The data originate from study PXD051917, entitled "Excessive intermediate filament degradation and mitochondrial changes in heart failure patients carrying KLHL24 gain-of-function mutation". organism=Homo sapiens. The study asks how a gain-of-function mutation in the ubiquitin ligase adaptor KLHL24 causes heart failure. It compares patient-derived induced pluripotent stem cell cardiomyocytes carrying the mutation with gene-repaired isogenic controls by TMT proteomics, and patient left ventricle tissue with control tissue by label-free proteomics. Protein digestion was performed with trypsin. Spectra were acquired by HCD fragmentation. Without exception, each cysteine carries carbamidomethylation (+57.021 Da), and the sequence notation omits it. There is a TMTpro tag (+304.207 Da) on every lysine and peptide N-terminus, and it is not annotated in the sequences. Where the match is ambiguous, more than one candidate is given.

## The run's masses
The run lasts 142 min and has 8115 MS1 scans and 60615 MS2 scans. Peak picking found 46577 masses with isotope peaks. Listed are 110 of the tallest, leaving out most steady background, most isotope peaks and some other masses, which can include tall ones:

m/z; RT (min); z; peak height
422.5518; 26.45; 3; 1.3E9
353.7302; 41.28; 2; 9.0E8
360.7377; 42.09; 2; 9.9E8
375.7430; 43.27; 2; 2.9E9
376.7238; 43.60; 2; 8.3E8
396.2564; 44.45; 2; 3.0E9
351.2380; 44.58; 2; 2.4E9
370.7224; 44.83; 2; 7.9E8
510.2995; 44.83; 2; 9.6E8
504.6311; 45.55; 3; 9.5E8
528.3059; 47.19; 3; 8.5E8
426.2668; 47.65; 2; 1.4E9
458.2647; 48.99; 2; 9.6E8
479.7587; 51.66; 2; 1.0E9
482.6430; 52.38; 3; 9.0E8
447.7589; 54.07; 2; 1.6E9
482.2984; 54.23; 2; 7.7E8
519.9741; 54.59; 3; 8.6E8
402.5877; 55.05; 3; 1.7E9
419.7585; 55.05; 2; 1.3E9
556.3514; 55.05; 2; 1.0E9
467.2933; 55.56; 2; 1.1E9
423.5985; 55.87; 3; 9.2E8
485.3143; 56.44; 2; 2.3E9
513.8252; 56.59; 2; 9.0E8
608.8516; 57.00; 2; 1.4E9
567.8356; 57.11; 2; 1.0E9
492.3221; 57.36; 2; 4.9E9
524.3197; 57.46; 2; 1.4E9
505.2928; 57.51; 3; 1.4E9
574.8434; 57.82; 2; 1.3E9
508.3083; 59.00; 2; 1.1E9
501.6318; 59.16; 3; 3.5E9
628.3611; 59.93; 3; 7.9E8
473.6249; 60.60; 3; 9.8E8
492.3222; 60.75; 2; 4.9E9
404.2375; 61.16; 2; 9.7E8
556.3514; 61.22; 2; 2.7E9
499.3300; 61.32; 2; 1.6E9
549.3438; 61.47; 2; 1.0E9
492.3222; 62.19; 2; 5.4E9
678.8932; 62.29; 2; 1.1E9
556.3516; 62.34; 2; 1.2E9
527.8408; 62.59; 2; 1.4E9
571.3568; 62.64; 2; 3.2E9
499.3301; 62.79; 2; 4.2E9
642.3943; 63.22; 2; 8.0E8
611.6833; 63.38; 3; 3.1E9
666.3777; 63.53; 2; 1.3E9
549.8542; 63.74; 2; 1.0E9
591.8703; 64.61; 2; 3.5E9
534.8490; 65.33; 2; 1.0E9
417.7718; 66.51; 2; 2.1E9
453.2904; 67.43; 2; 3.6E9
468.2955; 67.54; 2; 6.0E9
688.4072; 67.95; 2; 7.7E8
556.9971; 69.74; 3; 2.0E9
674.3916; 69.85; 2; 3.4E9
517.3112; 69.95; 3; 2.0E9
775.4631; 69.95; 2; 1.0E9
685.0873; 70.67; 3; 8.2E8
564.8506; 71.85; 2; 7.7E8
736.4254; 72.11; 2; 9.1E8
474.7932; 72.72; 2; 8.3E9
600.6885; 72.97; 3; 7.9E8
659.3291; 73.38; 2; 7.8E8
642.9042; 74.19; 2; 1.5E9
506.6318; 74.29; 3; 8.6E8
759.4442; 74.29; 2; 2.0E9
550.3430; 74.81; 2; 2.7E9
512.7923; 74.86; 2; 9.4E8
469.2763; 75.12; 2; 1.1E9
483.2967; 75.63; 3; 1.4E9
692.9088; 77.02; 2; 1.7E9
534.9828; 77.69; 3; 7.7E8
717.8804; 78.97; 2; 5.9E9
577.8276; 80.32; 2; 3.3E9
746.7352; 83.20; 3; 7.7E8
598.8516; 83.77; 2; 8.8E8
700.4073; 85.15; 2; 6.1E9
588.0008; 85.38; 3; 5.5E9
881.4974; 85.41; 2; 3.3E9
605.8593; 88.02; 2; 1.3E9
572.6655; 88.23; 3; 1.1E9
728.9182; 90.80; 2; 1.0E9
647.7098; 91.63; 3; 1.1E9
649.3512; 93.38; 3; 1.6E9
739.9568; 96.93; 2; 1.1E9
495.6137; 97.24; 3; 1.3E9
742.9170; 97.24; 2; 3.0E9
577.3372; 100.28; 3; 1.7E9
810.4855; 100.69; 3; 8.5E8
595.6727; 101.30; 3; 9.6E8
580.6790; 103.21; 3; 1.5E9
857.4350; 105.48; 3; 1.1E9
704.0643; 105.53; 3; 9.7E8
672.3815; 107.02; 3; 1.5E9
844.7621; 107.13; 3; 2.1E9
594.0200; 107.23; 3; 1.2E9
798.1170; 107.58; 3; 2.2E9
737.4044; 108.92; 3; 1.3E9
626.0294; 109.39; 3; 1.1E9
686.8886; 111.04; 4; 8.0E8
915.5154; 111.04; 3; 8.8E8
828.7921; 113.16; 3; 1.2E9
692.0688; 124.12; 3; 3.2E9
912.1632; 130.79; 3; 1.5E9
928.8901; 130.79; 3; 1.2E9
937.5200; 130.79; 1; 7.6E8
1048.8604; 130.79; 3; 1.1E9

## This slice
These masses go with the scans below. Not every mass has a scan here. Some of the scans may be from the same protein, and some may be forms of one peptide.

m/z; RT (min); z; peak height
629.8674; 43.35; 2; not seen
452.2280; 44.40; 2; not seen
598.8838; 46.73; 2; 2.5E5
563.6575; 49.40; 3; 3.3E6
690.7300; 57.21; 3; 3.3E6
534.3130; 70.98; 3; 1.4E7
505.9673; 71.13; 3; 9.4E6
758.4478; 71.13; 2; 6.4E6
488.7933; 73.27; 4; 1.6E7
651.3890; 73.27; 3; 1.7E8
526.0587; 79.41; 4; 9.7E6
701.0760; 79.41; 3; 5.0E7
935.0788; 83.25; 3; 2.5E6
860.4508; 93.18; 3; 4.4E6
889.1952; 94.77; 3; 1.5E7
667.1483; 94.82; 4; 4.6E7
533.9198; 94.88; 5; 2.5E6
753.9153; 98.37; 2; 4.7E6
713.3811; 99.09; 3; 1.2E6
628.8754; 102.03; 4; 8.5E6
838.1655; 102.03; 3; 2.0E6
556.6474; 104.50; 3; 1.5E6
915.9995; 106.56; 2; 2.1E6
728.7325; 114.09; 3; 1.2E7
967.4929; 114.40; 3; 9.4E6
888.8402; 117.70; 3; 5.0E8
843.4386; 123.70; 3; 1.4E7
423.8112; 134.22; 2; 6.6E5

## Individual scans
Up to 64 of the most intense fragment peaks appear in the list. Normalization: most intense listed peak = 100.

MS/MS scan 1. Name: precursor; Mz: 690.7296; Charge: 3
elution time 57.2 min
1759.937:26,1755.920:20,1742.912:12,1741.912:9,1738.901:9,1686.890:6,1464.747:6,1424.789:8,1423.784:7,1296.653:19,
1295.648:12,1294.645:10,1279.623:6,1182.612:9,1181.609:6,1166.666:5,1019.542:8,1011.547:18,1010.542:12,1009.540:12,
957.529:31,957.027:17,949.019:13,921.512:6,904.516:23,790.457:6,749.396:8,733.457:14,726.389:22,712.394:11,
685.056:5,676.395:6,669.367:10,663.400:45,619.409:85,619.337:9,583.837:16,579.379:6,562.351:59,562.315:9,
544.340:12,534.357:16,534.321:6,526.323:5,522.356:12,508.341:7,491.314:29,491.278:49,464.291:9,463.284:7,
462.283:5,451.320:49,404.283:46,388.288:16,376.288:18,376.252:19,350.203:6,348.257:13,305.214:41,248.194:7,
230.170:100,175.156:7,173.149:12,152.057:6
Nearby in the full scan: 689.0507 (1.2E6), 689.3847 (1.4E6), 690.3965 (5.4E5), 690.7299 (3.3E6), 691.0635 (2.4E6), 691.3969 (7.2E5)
Interpretation: ADAGKDGNNPAK
Posterior probability: 99%
Assigned peaks:
y1: 451.320
y2: 522.356
y3: 619.409
y4: 733.457
y6: 904.516
y7: 1019.542
y10(2+): 790.457
b1: 376.252
b2: 491.278
b3: 562.315
b4: 619.337
b5(2+): 526.323
b6: 1166.666
b6(2+): 583.837
b8(2+): 669.367
b9(2+): 726.389
a1: 348.257
a2: 463.284
a3: 534.321
parent-NH3(3+): 685.056
internal DAGK: 676.395
whole tag: 305.214

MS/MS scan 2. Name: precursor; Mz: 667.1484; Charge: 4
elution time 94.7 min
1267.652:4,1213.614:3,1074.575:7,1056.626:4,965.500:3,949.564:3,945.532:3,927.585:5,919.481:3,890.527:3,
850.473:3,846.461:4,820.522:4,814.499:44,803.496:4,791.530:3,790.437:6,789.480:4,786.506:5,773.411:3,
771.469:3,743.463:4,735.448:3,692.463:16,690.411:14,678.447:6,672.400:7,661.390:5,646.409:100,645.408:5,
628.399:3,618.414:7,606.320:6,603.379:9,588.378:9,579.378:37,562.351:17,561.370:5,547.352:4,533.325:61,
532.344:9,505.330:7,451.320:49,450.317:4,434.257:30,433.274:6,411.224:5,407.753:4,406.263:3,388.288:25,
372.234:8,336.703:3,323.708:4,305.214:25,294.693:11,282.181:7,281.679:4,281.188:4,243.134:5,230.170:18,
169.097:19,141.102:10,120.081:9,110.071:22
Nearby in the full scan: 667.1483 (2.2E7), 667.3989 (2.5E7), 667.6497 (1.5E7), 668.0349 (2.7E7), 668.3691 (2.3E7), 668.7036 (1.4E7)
Interpretation: EVLPALENNKEQIQK
Posterior probability: 99%
Assigned peaks:
y1: 451.320
y2: 579.378
y3: 692.463
y4: 820.522
y5: 949.564
b1: 434.257
b2: 533.325
b3: 646.409
b4: 743.463
b5: 814.499
b6: 927.585
b7: 1056.626
y2-H2O: 561.370
y2-NH3: 562.351
y2-NH3(2+): 281.679
y4-NH3: 803.496
b3-H2O: 628.399
a1: 406.263
a2: 505.330
a3: 618.414
a5: 786.506
internal PA-CO: 141.102
internal PA: 169.097
internal LE: 243.134
internal LPA: 282.181
internal PALE: 411.224
internal NK: 547.352
internal ENNK: 790.437
whole tag: 305.214
Looks chimeric with: GAVASVTFDDFHK (3+, m/z 668.04): b2 433.274, b3 532.344, y2 588.378, b4 603.379, b5 690.411, y3 735.448, b6 789.480, y4 850.473, b7 890.527, y5 965.500, y7 1213.614, b10 1267.652

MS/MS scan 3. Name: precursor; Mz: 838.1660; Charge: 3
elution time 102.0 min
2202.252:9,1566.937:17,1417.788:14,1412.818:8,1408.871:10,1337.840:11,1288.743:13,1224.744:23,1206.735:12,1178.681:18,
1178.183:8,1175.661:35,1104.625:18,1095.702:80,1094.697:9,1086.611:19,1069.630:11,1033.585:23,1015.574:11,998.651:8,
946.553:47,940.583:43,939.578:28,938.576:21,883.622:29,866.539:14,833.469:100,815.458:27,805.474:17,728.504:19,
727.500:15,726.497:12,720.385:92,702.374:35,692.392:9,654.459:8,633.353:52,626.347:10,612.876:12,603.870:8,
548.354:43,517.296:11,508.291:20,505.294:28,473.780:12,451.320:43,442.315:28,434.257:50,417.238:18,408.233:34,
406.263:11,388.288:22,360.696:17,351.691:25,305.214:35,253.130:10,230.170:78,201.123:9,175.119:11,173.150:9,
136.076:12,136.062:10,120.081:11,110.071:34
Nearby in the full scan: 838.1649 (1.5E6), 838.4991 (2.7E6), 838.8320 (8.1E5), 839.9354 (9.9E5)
Interpretation: EAQSLISAAIEPDKK
Posterior probability: 99%
Assigned peaks:
y1: 451.320
y2: 883.622
y2(2+): 442.315
y3: 998.651
y4: 1095.702
y4(2+): 548.354
y5: 1224.744
y5(2+): 612.876
y6: 1337.840
y7: 1408.871
y9: 1566.937
b1: 434.257
b2: 505.294
b3: 633.353
b4: 720.385
b5: 833.469
b6: 946.553
b7: 1033.585
b8: 1104.625
b9: 1175.661
b10: 1288.743
b11: 1417.788
y5-H2O: 1206.735
y5-H2O(2+): 603.870
b4-H2O: 702.374
b5-H2O: 815.458
b7-H2O: 1015.574
b8-H2O: 1086.611
a1: 406.263
a4: 692.392
a5: 805.474
internal SL: 201.123
whole tag: 305.214

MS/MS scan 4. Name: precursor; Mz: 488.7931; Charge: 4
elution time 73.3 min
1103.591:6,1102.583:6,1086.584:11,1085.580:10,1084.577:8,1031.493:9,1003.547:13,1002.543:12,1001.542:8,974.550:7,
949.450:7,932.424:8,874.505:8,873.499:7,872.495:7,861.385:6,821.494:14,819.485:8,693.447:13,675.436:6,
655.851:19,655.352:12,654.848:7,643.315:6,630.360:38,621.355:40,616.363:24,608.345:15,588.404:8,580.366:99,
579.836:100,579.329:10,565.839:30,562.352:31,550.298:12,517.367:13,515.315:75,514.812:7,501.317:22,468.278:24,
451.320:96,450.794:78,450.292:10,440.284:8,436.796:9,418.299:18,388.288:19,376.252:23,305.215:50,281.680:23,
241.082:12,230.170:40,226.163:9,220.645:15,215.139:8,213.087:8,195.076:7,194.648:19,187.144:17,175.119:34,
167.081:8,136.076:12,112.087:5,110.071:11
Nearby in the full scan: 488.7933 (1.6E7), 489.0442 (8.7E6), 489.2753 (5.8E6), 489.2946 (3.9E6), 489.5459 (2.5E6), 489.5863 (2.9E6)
Interpretation: YKEETIEK
Posterior probability: 99%
Assigned peaks:
y1: 451.320
y1(2+): 226.163
y2: 580.366
y3: 693.447
b1: 468.278
b2(2+): 450.794
b3(2+): 515.315
b4(2+): 579.836
b5(2+): 630.360
y2-H2O: 562.352
y2-H2O(2+): 281.680
y3-H2O: 675.436
b5-H2O(2+): 621.355
a1: 440.284
internal TI-CO: 187.144
internal TI: 215.139
imm Y: 136.076
whole tag: 305.215

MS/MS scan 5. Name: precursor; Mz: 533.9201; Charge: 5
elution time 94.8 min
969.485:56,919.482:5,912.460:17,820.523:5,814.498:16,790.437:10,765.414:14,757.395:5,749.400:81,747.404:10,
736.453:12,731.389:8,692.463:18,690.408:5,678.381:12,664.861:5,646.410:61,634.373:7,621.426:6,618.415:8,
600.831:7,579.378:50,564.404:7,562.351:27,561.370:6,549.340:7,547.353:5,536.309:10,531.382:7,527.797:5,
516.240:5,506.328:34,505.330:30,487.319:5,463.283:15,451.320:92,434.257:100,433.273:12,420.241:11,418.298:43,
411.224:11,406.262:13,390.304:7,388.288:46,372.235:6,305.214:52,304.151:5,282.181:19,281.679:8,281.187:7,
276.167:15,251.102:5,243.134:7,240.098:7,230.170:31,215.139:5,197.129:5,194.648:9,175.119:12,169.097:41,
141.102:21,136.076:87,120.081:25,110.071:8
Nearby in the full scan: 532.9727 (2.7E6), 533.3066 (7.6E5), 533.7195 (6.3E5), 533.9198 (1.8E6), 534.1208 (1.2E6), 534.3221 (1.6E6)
The same neutral mass as scan 2, at another charge and at about the same time. Shared peaks include that scan's b1, b3, b5, y1, y2, y3 and y4.
Interpretation: EVLPALENNKEQIQK
Posterior probability: 99%
Assigned peaks:
y1: 451.320
y2: 579.378
y3: 692.463
y4: 820.523
b1: 434.257
b3: 646.410
b5: 814.498
y2-H2O: 561.370
y2-NH3: 562.351
y2-NH3(2+): 281.679
a1: 406.262
a2: 505.330
a3: 618.415
internal LPA: 282.181
internal PALE: 411.224
internal KEQ: 690.408
internal ENNK: 790.437
whole tag: 305.214

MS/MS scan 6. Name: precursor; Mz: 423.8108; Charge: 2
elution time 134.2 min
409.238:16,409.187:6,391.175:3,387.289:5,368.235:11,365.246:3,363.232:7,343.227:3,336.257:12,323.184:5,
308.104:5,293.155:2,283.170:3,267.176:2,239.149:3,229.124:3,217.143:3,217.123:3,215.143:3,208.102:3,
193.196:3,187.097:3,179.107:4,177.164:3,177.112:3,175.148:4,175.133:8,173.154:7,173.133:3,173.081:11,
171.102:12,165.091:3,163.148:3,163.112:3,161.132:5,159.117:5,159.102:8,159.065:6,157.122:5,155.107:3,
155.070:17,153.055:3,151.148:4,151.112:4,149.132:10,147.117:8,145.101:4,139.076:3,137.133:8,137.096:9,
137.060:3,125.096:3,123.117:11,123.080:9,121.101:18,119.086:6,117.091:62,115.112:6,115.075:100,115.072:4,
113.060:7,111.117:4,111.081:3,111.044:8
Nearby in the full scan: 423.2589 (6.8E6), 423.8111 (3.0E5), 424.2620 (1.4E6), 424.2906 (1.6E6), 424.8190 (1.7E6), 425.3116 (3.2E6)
Interpretation: unknown

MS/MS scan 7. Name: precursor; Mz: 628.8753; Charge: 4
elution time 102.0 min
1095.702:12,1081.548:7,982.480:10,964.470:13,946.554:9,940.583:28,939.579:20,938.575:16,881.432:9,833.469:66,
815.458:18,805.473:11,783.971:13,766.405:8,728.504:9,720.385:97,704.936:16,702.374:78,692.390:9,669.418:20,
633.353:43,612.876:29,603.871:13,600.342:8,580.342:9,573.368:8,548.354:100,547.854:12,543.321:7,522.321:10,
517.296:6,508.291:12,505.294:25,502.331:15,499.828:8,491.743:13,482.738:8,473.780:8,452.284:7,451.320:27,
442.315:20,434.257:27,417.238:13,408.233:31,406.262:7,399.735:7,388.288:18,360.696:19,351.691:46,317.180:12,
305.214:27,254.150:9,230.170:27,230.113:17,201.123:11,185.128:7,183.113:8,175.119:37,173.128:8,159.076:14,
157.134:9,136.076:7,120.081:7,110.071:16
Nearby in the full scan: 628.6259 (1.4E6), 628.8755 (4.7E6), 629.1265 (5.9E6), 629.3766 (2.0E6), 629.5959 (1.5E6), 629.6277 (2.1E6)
Same neutral mass as scan 3, at another charge and at about the same time. Recurring here: that scan's b4, b5, b6, y1, y2(2+), y4, y4(2+) and y5(2+).
Interpretation: EAQSLISAAIEPDKK
Posterior probability: 99%
Assigned peaks:
y1: 451.320
y2(2+): 442.315
y3(2+): 499.828
y4: 1095.702
y4(2+): 548.354
y5(2+): 612.876
y6(2+): 669.418
y7(2+): 704.936
y9(2+): 783.971
b1: 434.257
b2: 505.294
b3: 633.353
b4: 720.385
b5: 833.469
b6: 946.554
y5-H2O(2+): 603.871
b4-H2O: 702.374
b5-H2O: 815.458
a1: 406.262
a4: 692.390
a5: 805.473
internal AI-CO: 157.134
internal SA: 159.076
internal SL-CO: 173.128
internal SL-H2O: 183.113
internal AI: 185.128
internal SL: 201.123
internal SAA: 230.113
whole tag: 305.214

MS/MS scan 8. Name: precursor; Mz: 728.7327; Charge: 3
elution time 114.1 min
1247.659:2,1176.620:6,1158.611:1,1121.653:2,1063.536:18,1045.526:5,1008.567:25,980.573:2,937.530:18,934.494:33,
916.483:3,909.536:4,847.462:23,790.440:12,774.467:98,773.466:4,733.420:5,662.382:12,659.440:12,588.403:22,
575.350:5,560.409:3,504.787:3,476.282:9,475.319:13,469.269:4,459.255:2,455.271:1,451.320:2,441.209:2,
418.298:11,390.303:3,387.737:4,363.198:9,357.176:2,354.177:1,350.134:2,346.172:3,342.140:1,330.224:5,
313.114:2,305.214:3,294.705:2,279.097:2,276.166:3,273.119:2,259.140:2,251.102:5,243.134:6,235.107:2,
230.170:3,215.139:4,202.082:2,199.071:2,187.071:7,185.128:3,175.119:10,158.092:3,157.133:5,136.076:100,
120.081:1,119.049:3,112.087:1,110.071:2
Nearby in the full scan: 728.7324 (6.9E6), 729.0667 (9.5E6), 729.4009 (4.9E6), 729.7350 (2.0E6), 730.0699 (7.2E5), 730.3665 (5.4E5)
Interpretation: IGLADYALESGGASVISTR
Posterior probability: 99%
Assigned peaks:
y1: 175.119
y2: 276.166
y3: 363.198
y4: 476.282
y5: 575.350
y6: 662.382
y7: 733.420
y8: 790.440
y9: 847.462
y10: 934.494
y11: 1063.536
y12: 1176.620
y13: 1247.659
b1: 418.298
b2: 475.319
b3: 588.403
b4: 659.440
b5: 774.467
b6: 937.530
b7: 1008.567
b8: 1121.653
y1-NH3: 158.092
y2-NH3: 259.140
y3-NH3: 346.172
y4-NH3: 459.255
y10-H2O: 916.483
y11-H2O: 1045.526
y12-H2O: 1158.611
a1: 390.303
a3: 560.409
a6: 909.536
a7: 980.573
internal LA-CO: 157.133
internal LA: 185.128
internal AD: 187.071
internal SGG: 202.082
internal LE-CO: 215.139
internal YA: 235.107
internal LE: 243.134
internal DY-CO: 251.102
internal SGGA: 273.119
internal DY: 279.097
internal ADY: 350.134
internal GLAD: 357.176
imm R-NH3: 112.087
imm Y: 136.076
whole tag: 305.214

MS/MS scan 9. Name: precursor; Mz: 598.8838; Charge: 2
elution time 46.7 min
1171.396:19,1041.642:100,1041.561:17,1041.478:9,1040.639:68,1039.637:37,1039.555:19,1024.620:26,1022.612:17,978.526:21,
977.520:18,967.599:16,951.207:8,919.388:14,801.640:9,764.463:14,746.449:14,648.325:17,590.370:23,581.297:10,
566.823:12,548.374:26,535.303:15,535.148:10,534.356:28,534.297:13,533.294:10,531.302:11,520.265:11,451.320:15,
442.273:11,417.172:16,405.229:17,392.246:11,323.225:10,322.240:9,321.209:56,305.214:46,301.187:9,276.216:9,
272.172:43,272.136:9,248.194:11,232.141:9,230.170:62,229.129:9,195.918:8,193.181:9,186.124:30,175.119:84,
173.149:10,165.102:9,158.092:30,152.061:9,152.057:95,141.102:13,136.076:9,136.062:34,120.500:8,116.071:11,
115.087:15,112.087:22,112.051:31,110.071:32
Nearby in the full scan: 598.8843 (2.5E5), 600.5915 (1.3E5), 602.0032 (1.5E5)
Interpretation: not identified

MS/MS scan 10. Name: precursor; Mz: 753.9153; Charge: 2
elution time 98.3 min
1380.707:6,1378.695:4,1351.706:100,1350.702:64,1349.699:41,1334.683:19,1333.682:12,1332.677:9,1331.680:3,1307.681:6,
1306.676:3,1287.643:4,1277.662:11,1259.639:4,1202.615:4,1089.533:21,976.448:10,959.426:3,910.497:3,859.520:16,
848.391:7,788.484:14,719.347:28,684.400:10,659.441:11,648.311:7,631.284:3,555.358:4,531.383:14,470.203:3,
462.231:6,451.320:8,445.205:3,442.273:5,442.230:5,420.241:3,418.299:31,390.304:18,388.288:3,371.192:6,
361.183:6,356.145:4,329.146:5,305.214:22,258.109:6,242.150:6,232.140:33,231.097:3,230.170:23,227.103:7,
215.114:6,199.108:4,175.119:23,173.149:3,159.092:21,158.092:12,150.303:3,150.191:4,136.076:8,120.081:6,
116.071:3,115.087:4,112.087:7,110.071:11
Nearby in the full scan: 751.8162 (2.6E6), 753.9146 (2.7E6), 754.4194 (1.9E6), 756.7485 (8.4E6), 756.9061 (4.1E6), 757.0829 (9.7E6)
Interpretation: ILQEAWTEGR
Posterior probability: 99%
Assigned peaks:
y1: 175.119
y2: 232.140
y3: 361.183
y4: 462.231
y5: 648.311
y6: 719.347
y7: 848.391
y8: 976.448
y9: 1089.533
b1: 418.299
b2: 531.383
b3: 659.441
b4: 788.484
b5: 859.520
y1-NH3: 158.092
y2-NH3: 215.114
y4-NH3: 445.205
y5-NH3: 631.284
y8-NH3: 959.426
a1: 390.304
internal QEA: 329.146
internal LQE: 371.192
internal LQEA: 442.230
imm R-NH3: 112.087
imm W: 159.092
whole tag: 305.214

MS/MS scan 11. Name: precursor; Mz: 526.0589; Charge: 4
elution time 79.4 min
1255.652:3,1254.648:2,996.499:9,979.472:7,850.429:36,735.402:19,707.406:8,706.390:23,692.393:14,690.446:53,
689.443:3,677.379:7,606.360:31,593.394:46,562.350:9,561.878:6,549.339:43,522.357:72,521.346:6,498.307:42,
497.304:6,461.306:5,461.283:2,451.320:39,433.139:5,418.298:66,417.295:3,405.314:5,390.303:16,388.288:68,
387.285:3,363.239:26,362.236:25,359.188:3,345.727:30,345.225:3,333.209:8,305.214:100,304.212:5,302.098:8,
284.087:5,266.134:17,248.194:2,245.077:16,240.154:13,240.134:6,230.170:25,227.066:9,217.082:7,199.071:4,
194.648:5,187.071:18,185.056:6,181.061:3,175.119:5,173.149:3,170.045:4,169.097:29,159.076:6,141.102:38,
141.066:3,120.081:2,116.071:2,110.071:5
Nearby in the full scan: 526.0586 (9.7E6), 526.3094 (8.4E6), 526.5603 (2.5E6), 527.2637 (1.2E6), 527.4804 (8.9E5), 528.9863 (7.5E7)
Interpretation: LMGEDEKPAAK
Posterior probability: 99%
Assigned peaks:
y1: 451.320
y2: 522.357
y3: 593.394
y4: 690.446
y4(2+): 345.727
y5(2+): 561.878
b1: 418.298
b2: 549.339
b3: 606.360
b4: 735.402
b5: 850.429
b6: 979.472
b7(2+): 706.390
a1: 390.303
a2: 521.346
a4: 707.406
internal PA-CO: 141.102
internal GE-CO: 159.076
internal PA: 169.097
internal GE: 187.071
internal ED-CO: 217.082
internal ED-H2O: 227.066
internal PAA: 240.134
internal ED: 245.077
internal GED-H2O: 284.087
internal GED: 302.098
internal MGED: 433.139
internal EK: 562.350
internal DEK: 677.379
whole tag: 305.214

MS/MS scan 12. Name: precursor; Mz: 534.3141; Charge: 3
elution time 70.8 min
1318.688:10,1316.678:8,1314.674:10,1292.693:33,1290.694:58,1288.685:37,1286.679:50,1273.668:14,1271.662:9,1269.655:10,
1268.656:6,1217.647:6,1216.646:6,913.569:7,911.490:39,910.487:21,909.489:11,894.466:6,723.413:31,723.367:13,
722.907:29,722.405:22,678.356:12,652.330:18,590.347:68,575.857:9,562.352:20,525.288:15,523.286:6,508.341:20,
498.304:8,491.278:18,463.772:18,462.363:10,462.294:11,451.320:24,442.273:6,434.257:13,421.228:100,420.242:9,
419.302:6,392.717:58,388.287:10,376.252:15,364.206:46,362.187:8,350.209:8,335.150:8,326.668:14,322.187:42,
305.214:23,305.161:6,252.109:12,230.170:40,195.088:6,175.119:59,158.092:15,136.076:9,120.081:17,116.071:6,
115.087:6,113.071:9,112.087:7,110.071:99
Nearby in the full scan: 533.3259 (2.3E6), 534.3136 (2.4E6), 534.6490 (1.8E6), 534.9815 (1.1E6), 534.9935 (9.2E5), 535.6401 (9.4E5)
Interpretation: GKELNEFR
Posterior probability: 85%
Alternative assignments: something else (15%)
Assigned peaks:
y1: 175.119
y2: 322.187
y5: 678.356
b3(2+): 462.294
b5(2+): 575.857
y1-NH3: 158.092
y2-NH3: 305.161
imm R-NH3: 112.087
imm F: 120.081
whole tag: 305.214

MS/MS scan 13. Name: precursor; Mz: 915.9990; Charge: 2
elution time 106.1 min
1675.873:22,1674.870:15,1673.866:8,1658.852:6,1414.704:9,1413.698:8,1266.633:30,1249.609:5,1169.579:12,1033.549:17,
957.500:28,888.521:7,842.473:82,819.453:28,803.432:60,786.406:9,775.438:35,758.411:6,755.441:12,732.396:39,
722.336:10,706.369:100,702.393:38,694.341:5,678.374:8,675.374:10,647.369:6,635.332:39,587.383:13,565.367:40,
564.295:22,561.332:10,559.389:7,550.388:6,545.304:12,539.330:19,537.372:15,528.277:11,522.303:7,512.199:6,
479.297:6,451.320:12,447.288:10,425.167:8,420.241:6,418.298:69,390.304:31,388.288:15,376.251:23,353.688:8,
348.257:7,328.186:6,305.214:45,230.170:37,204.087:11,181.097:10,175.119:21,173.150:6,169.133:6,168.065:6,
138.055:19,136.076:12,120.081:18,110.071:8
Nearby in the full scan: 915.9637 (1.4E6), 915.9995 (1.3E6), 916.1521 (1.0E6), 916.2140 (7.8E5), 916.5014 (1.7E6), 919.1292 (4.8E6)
Interpretation: LFPPDDSPLPVSSR
Posterior probability: 99%
Assigned peaks:
y1: 175.119
y5: 545.304
y7: 755.441
y8: 842.473
y9: 957.500
y11: 1169.579
y12: 1266.633
y13: 1413.698
b1: 418.298
b2: 565.367
y5-NH3: 528.277
y12-NH3: 1249.609
a1: 390.304
a2: 537.372
internal PPDD: 425.167
internal PPDDS: 512.199
imm F: 120.081
whole tag: 305.214
y13 iso1: 1414.704

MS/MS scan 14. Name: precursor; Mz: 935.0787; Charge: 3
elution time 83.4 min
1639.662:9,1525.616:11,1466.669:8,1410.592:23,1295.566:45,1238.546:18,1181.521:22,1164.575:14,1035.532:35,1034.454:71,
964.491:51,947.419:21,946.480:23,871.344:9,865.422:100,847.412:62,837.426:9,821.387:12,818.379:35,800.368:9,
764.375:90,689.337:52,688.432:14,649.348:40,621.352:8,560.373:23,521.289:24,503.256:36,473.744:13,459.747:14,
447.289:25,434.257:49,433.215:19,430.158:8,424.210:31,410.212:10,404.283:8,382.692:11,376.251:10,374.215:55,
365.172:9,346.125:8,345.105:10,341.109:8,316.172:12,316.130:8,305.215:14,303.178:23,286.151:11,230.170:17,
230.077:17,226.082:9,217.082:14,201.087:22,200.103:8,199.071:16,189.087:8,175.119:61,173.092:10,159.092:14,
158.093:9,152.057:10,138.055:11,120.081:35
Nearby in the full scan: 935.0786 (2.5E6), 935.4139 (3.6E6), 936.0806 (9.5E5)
Interpretation: ESQDTVAENDDGGFSEEWEAQR
Posterior probability: 99%
Assigned peaks:
y1: 175.119
y2: 303.178
y3: 374.215
y4: 503.256
y5: 689.337
y6: 818.379
y7: 947.419
y8: 1034.454
y9: 1181.521
y10: 1238.546
y11: 1295.566
y12: 1410.592
y13: 1525.616
y14: 1639.662
b1: 434.257
b2: 521.289
b3: 649.348
b4: 764.375
b5: 865.422
b6: 964.491
b7: 1035.532
b8: 1164.575
y1-NH3: 158.093
y2-NH3: 286.151
y6-H2O: 800.368
b5-H2O: 847.412
b6-H2O: 946.480
a3: 621.352
a5: 837.426
internal AE-CO: 173.092
internal DT-CO: 189.087
internal DT-H2O: 199.071
internal AQ: 200.103
internal AE: 201.087
internal DT: 217.082
internal ND: 230.077
internal EW: 316.130
internal NDD: 345.105
internal SEE: 346.125
internal AEND: 430.158
imm F: 120.081
imm W: 159.092
whole tag: 305.215

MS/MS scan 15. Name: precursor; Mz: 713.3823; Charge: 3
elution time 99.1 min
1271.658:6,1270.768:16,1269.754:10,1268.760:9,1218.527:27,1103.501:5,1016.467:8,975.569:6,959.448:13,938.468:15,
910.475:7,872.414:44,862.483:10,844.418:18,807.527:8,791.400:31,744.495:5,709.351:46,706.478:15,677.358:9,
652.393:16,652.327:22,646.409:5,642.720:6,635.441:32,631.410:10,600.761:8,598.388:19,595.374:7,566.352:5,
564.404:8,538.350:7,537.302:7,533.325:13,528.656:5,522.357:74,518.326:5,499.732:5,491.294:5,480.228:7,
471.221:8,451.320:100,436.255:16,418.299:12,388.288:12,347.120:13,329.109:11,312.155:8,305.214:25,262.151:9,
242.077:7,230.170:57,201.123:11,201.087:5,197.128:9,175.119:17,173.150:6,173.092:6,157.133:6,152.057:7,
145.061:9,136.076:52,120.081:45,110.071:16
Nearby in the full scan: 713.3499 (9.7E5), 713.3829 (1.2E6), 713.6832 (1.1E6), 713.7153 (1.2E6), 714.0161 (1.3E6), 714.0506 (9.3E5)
Interpretation: MTDGYSGSDLTALAK
Posterior probability: 99%
Assigned peaks:
y1: 451.320
y2: 522.357
y3: 635.441
y4: 706.478
y5: 807.527
y7(2+): 518.326
b1: 436.255
b2: 537.302
b3: 652.327
b4: 709.351
b5: 872.414
b6: 959.448
b7: 1016.467
b8: 1103.501
b9: 1218.527
a5: 844.418
internal SG: 145.061
internal TA: 173.092
internal SGSD: 347.120
imm Y: 136.076
whole tag: 305.214

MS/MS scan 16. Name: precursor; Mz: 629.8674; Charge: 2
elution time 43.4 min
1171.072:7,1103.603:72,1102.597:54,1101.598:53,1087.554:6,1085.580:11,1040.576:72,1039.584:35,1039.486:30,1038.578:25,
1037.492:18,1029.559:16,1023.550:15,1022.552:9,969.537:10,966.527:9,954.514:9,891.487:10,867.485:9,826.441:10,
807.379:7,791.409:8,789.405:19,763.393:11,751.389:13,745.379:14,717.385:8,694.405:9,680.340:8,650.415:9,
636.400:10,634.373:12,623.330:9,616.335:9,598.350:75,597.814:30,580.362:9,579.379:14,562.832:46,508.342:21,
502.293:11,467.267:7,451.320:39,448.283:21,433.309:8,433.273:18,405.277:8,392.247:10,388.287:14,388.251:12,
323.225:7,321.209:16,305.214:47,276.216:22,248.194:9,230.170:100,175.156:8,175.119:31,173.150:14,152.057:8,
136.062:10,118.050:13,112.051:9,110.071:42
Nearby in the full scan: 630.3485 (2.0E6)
Interpretation: SSGSGAGK
Posterior probability: 90%
Assigned peaks:
y1: 451.320
y2: 508.342
y3: 579.379
y4: 636.400
y7: 867.485
b1: 392.247
b4: 623.330
b6: 751.389
y1-H2O: 433.309
whole tag: 305.214

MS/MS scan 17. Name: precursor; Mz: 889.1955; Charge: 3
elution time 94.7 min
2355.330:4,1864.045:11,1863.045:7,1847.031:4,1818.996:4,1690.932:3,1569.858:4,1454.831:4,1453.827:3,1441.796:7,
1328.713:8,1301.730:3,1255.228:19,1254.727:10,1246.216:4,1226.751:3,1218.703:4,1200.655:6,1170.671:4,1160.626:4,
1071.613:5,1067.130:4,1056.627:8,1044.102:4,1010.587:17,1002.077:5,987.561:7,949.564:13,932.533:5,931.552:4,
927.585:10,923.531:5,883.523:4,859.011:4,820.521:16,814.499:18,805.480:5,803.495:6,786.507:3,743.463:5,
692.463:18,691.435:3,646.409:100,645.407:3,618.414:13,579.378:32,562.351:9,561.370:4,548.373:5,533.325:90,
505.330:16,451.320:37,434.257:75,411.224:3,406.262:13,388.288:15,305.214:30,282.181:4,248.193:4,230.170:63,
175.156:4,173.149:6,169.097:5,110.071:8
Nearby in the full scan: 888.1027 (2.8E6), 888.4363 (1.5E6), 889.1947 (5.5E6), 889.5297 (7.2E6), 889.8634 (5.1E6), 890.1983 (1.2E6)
The same neutral mass as scan 2, at another charge and at about the same time. Shared peaks include scan 2's b5, b6, b7, y1, y2, y3, y4 and y5.
Interpretation: EVLPALENNKEQIQK
Posterior probability: 99%
Assigned peaks:
y1: 451.320
y2: 579.378
y3: 692.463
y4: 820.521
y5: 949.564
y6(2+): 691.435
y8(2+): 805.480
y12(2+): 1010.587
y13(2+): 1067.130
b1: 434.257
b2: 533.325
b3: 646.409
b4: 743.463
b5: 814.499
b6: 927.585
b7: 1056.627
b8: 1170.671
b10(2+): 859.011
b11(2+): 923.531
b12(2+): 987.561
b13(2+): 1044.102
y2-H2O: 561.370
y2-NH3: 562.351
y4-NH3: 803.495
y5-H2O: 931.552
y5-NH3: 932.533
y12-NH3(2+): 1002.077
a1: 406.262
a2: 505.330
a3: 618.414
a5: 786.507
parent-NH3(3+): 883.523
internal PA: 169.097
internal LPA: 282.181
internal PALE: 411.224
whole tag: 305.214

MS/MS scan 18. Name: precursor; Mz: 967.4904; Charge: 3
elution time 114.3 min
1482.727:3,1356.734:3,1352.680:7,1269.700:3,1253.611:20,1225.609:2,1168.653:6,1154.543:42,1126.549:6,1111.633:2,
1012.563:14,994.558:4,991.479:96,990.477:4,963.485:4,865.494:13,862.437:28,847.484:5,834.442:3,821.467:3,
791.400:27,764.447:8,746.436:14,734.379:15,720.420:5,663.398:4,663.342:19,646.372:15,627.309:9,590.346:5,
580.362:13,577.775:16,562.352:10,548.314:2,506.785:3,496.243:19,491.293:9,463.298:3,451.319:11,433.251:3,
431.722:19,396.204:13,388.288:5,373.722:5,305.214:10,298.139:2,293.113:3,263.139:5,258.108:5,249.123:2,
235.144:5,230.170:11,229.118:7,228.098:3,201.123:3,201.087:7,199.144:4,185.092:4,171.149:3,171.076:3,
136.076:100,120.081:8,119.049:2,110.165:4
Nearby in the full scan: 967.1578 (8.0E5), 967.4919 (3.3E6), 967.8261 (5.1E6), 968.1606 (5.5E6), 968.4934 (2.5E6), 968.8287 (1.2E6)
Interpretation: unidentified

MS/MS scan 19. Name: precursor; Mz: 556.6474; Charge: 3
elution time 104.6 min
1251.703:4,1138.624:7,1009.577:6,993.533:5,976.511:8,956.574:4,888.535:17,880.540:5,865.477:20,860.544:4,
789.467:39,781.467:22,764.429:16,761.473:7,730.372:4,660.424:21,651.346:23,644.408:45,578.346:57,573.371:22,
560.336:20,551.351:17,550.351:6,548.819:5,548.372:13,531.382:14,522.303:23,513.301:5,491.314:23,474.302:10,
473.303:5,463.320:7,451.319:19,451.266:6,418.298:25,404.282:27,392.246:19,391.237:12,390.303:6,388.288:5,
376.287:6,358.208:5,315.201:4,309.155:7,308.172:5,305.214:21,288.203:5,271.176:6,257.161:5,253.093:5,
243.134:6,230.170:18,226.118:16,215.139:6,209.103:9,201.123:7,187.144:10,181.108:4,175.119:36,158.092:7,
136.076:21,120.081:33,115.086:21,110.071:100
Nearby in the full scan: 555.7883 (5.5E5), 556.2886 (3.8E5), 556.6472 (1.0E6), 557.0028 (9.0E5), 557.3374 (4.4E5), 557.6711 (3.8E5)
Interpretation: SVSPQTLEAYIR
Posterior probability: 99%
Assigned peaks:
y1: 175.119
y2: 288.203
y3: 451.266
y4: 522.303
y5: 651.346
y6: 764.429
y7: 865.477
y8: 993.533
b1: 392.246
b2: 491.314
b3: 578.346
y1-NH3: 158.092
y2-NH3: 271.176
y8-NH3: 976.511
b2-H2O: 473.303
b3-H2O: 560.336
a2: 463.320
a3: 550.351
imm Y: 136.076
whole tag: 305.214
Looks chimeric with: LIEEVHAVVTVR (3+, m/z 557.00): y4 474.302, b2 531.382, y5 573.371, y6 644.408, b3 660.424, y7 781.467, b4 789.467, y8 880.540, b5 888.535, y9 1009.577, y10 1138.624, y11 1251.703

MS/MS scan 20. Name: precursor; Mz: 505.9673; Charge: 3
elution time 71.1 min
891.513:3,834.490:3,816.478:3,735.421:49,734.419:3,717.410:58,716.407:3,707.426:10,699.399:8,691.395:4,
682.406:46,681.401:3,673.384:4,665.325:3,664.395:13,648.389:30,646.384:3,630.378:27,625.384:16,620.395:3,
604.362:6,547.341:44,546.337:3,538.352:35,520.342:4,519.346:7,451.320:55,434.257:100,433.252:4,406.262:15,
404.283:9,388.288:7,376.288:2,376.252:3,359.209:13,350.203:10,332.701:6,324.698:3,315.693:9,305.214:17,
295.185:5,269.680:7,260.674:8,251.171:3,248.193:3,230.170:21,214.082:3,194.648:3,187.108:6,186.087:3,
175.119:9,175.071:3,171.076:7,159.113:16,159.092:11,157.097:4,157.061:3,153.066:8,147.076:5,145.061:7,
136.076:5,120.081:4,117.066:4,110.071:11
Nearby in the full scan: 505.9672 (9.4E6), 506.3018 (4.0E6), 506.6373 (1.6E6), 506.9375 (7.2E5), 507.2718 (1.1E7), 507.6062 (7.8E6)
Interpretation: EITSVGSSK
Posterior probability: 99%
Assigned peaks:
y1: 451.320
y2: 538.352
y2(2+): 269.680
y3: 625.384
y4: 682.406
b1: 434.257
b2: 547.341
b3: 648.389
b4: 735.421
b5: 834.490
b6: 891.513
y2-H2O: 520.342
y2-H2O(2+): 260.674
y4-H2O: 664.395
y4-H2O(2+): 332.701
b3-H2O: 630.378
b4-H2O: 717.410
b5-H2O: 816.478
a1: 406.262
a2: 519.346
a3: 620.395
a4: 707.426
internal GS-CO: 117.066
internal GS: 145.061
internal SS-CO: 147.076
internal SS-H2O: 157.061
internal VG: 157.097
internal SV-CO: 159.113
internal SS: 175.071
internal SV: 187.108
whole tag: 305.214

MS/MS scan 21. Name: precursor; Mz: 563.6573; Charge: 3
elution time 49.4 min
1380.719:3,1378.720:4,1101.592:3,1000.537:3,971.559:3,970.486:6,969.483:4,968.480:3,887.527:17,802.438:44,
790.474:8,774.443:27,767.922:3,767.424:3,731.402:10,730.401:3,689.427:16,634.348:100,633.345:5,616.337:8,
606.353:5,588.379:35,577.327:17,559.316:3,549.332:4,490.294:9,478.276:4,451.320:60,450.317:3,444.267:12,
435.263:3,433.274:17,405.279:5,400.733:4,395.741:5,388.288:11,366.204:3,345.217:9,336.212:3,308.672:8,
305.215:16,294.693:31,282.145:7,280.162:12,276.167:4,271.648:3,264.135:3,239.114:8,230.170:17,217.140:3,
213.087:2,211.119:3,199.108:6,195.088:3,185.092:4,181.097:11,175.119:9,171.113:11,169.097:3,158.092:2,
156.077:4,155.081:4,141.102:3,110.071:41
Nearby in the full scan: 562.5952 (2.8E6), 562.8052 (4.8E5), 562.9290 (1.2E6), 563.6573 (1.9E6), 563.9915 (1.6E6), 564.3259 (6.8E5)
Interpretation: QGSGPAPTTHK
Posterior probability: 99%
Assigned peaks:
y1: 451.320
y2: 588.379
y2(2+): 294.693
y3: 689.427
y3(2+): 345.217
y4: 790.474
y4(2+): 395.741
y5: 887.527
y5(2+): 444.267
b1: 433.274
b2: 490.294
b3: 577.327
b4: 634.348
b5: 731.402
b6: 802.438
b8: 1000.537
b9: 1101.592
y3-H2O(2+): 336.212
y5-H2O(2+): 435.263
b3-H2O: 559.316
b4-H2O: 616.337
a1: 405.279
a3: 549.332
a4: 606.353
a6: 774.443
internal PA-CO: 141.102
internal GP: 155.081
internal PA: 169.097
internal PT-CO: 171.113
internal PT-H2O: 181.097
internal PT: 199.108
internal TH-CO: 211.119
internal TH: 239.114
imm H: 110.071
whole tag: 305.215

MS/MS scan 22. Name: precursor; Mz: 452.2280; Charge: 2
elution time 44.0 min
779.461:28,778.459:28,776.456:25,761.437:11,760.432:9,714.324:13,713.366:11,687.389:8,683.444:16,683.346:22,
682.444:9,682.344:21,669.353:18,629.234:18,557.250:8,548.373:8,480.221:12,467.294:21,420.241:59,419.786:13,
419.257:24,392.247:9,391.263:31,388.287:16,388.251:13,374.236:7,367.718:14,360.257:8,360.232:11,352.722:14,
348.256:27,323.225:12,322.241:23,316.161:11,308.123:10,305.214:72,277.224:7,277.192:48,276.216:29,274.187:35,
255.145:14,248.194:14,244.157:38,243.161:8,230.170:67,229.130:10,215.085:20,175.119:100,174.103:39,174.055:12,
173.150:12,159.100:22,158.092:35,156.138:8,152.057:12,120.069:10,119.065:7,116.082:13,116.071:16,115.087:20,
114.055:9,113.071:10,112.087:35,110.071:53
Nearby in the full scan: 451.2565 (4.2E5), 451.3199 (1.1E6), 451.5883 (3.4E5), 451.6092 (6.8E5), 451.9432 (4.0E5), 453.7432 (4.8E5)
Interpretation: none found

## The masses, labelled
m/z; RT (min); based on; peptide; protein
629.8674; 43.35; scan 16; SSGSGAGK; PFDN2
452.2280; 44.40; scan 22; not assigned; -
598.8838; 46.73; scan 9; not assigned; -
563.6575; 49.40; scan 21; QGSGPAPTTHK; SPAST
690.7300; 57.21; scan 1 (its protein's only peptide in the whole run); ADAGKDGNNPAK; HMGN4 (rests on one peptide)
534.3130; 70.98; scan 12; GKELNEFR; PFDN2
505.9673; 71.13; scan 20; EITSVGSSK; EIF2B4
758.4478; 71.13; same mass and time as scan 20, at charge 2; EITSVGSSK; EIF2B4
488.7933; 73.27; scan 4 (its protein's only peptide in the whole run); YKEETIEK; RPL26 (rests on one peptide)
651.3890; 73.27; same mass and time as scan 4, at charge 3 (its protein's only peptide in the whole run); YKEETIEK; RPL26 (rests on one peptide)
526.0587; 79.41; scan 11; LMGEDEKPAAK; PFDN2
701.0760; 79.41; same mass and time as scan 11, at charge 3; LMGEDEKPAAK; PFDN2
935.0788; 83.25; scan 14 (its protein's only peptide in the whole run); ESQDTVAENDDGGFSEEWEAQR; PSEN1 (rests on one peptide)
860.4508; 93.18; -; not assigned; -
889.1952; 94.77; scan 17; EVLPALENNKEQIQK; PFDN2
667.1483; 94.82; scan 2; EVLPALENNKEQIQK; PFDN2
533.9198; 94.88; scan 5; EVLPALENNKEQIQK; PFDN2
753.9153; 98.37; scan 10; ILQEAWTEGR; EIF2B4
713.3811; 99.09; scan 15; MTDGYSGSDLTALAK; SPAST
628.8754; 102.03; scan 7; EAQSLISAAIEPDKK; SRSF11
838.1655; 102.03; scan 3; EAQSLISAAIEPDKK; SRSF11
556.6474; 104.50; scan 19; SVSPQTLEAYIR; SPAST
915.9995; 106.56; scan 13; LFPPDDSPLPVSSR; SRSF11
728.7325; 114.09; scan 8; IGLADYALESGGASVISTR; SUN2
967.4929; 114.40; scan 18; not assigned; -
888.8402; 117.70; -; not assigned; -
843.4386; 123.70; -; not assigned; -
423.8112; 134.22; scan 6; not assigned; -

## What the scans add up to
- Scans 2, 5, 11, 12, 16 and 17: 4 peptides of Prefoldin subunit 2 (PFDN2, Q9UHV9). These scans cover residues 11-18, 85-99, 112-119 and 126-136 of its 154 residues.
- Scans 3, 7 and 13: 2 peptides of Serine/arginine-rich splicing factor 11 (SRSF11, Q05519). These scans cover residues 64-77 and 228-242 of its 484 residues.
- Scans 10 and 20: 2 peptides of Translation initiation factor eIF2B subunit delta (EIF2B4, Q9UI10). These scans cover residues 283-291 and 345-354 of its 523 residues.
- Scans 15, 19 and 21: 3 peptides of Spastin (SPAST, Q9UBP0). These scans cover residues 280-290, 540-554 and 595-606 of its 616 residues.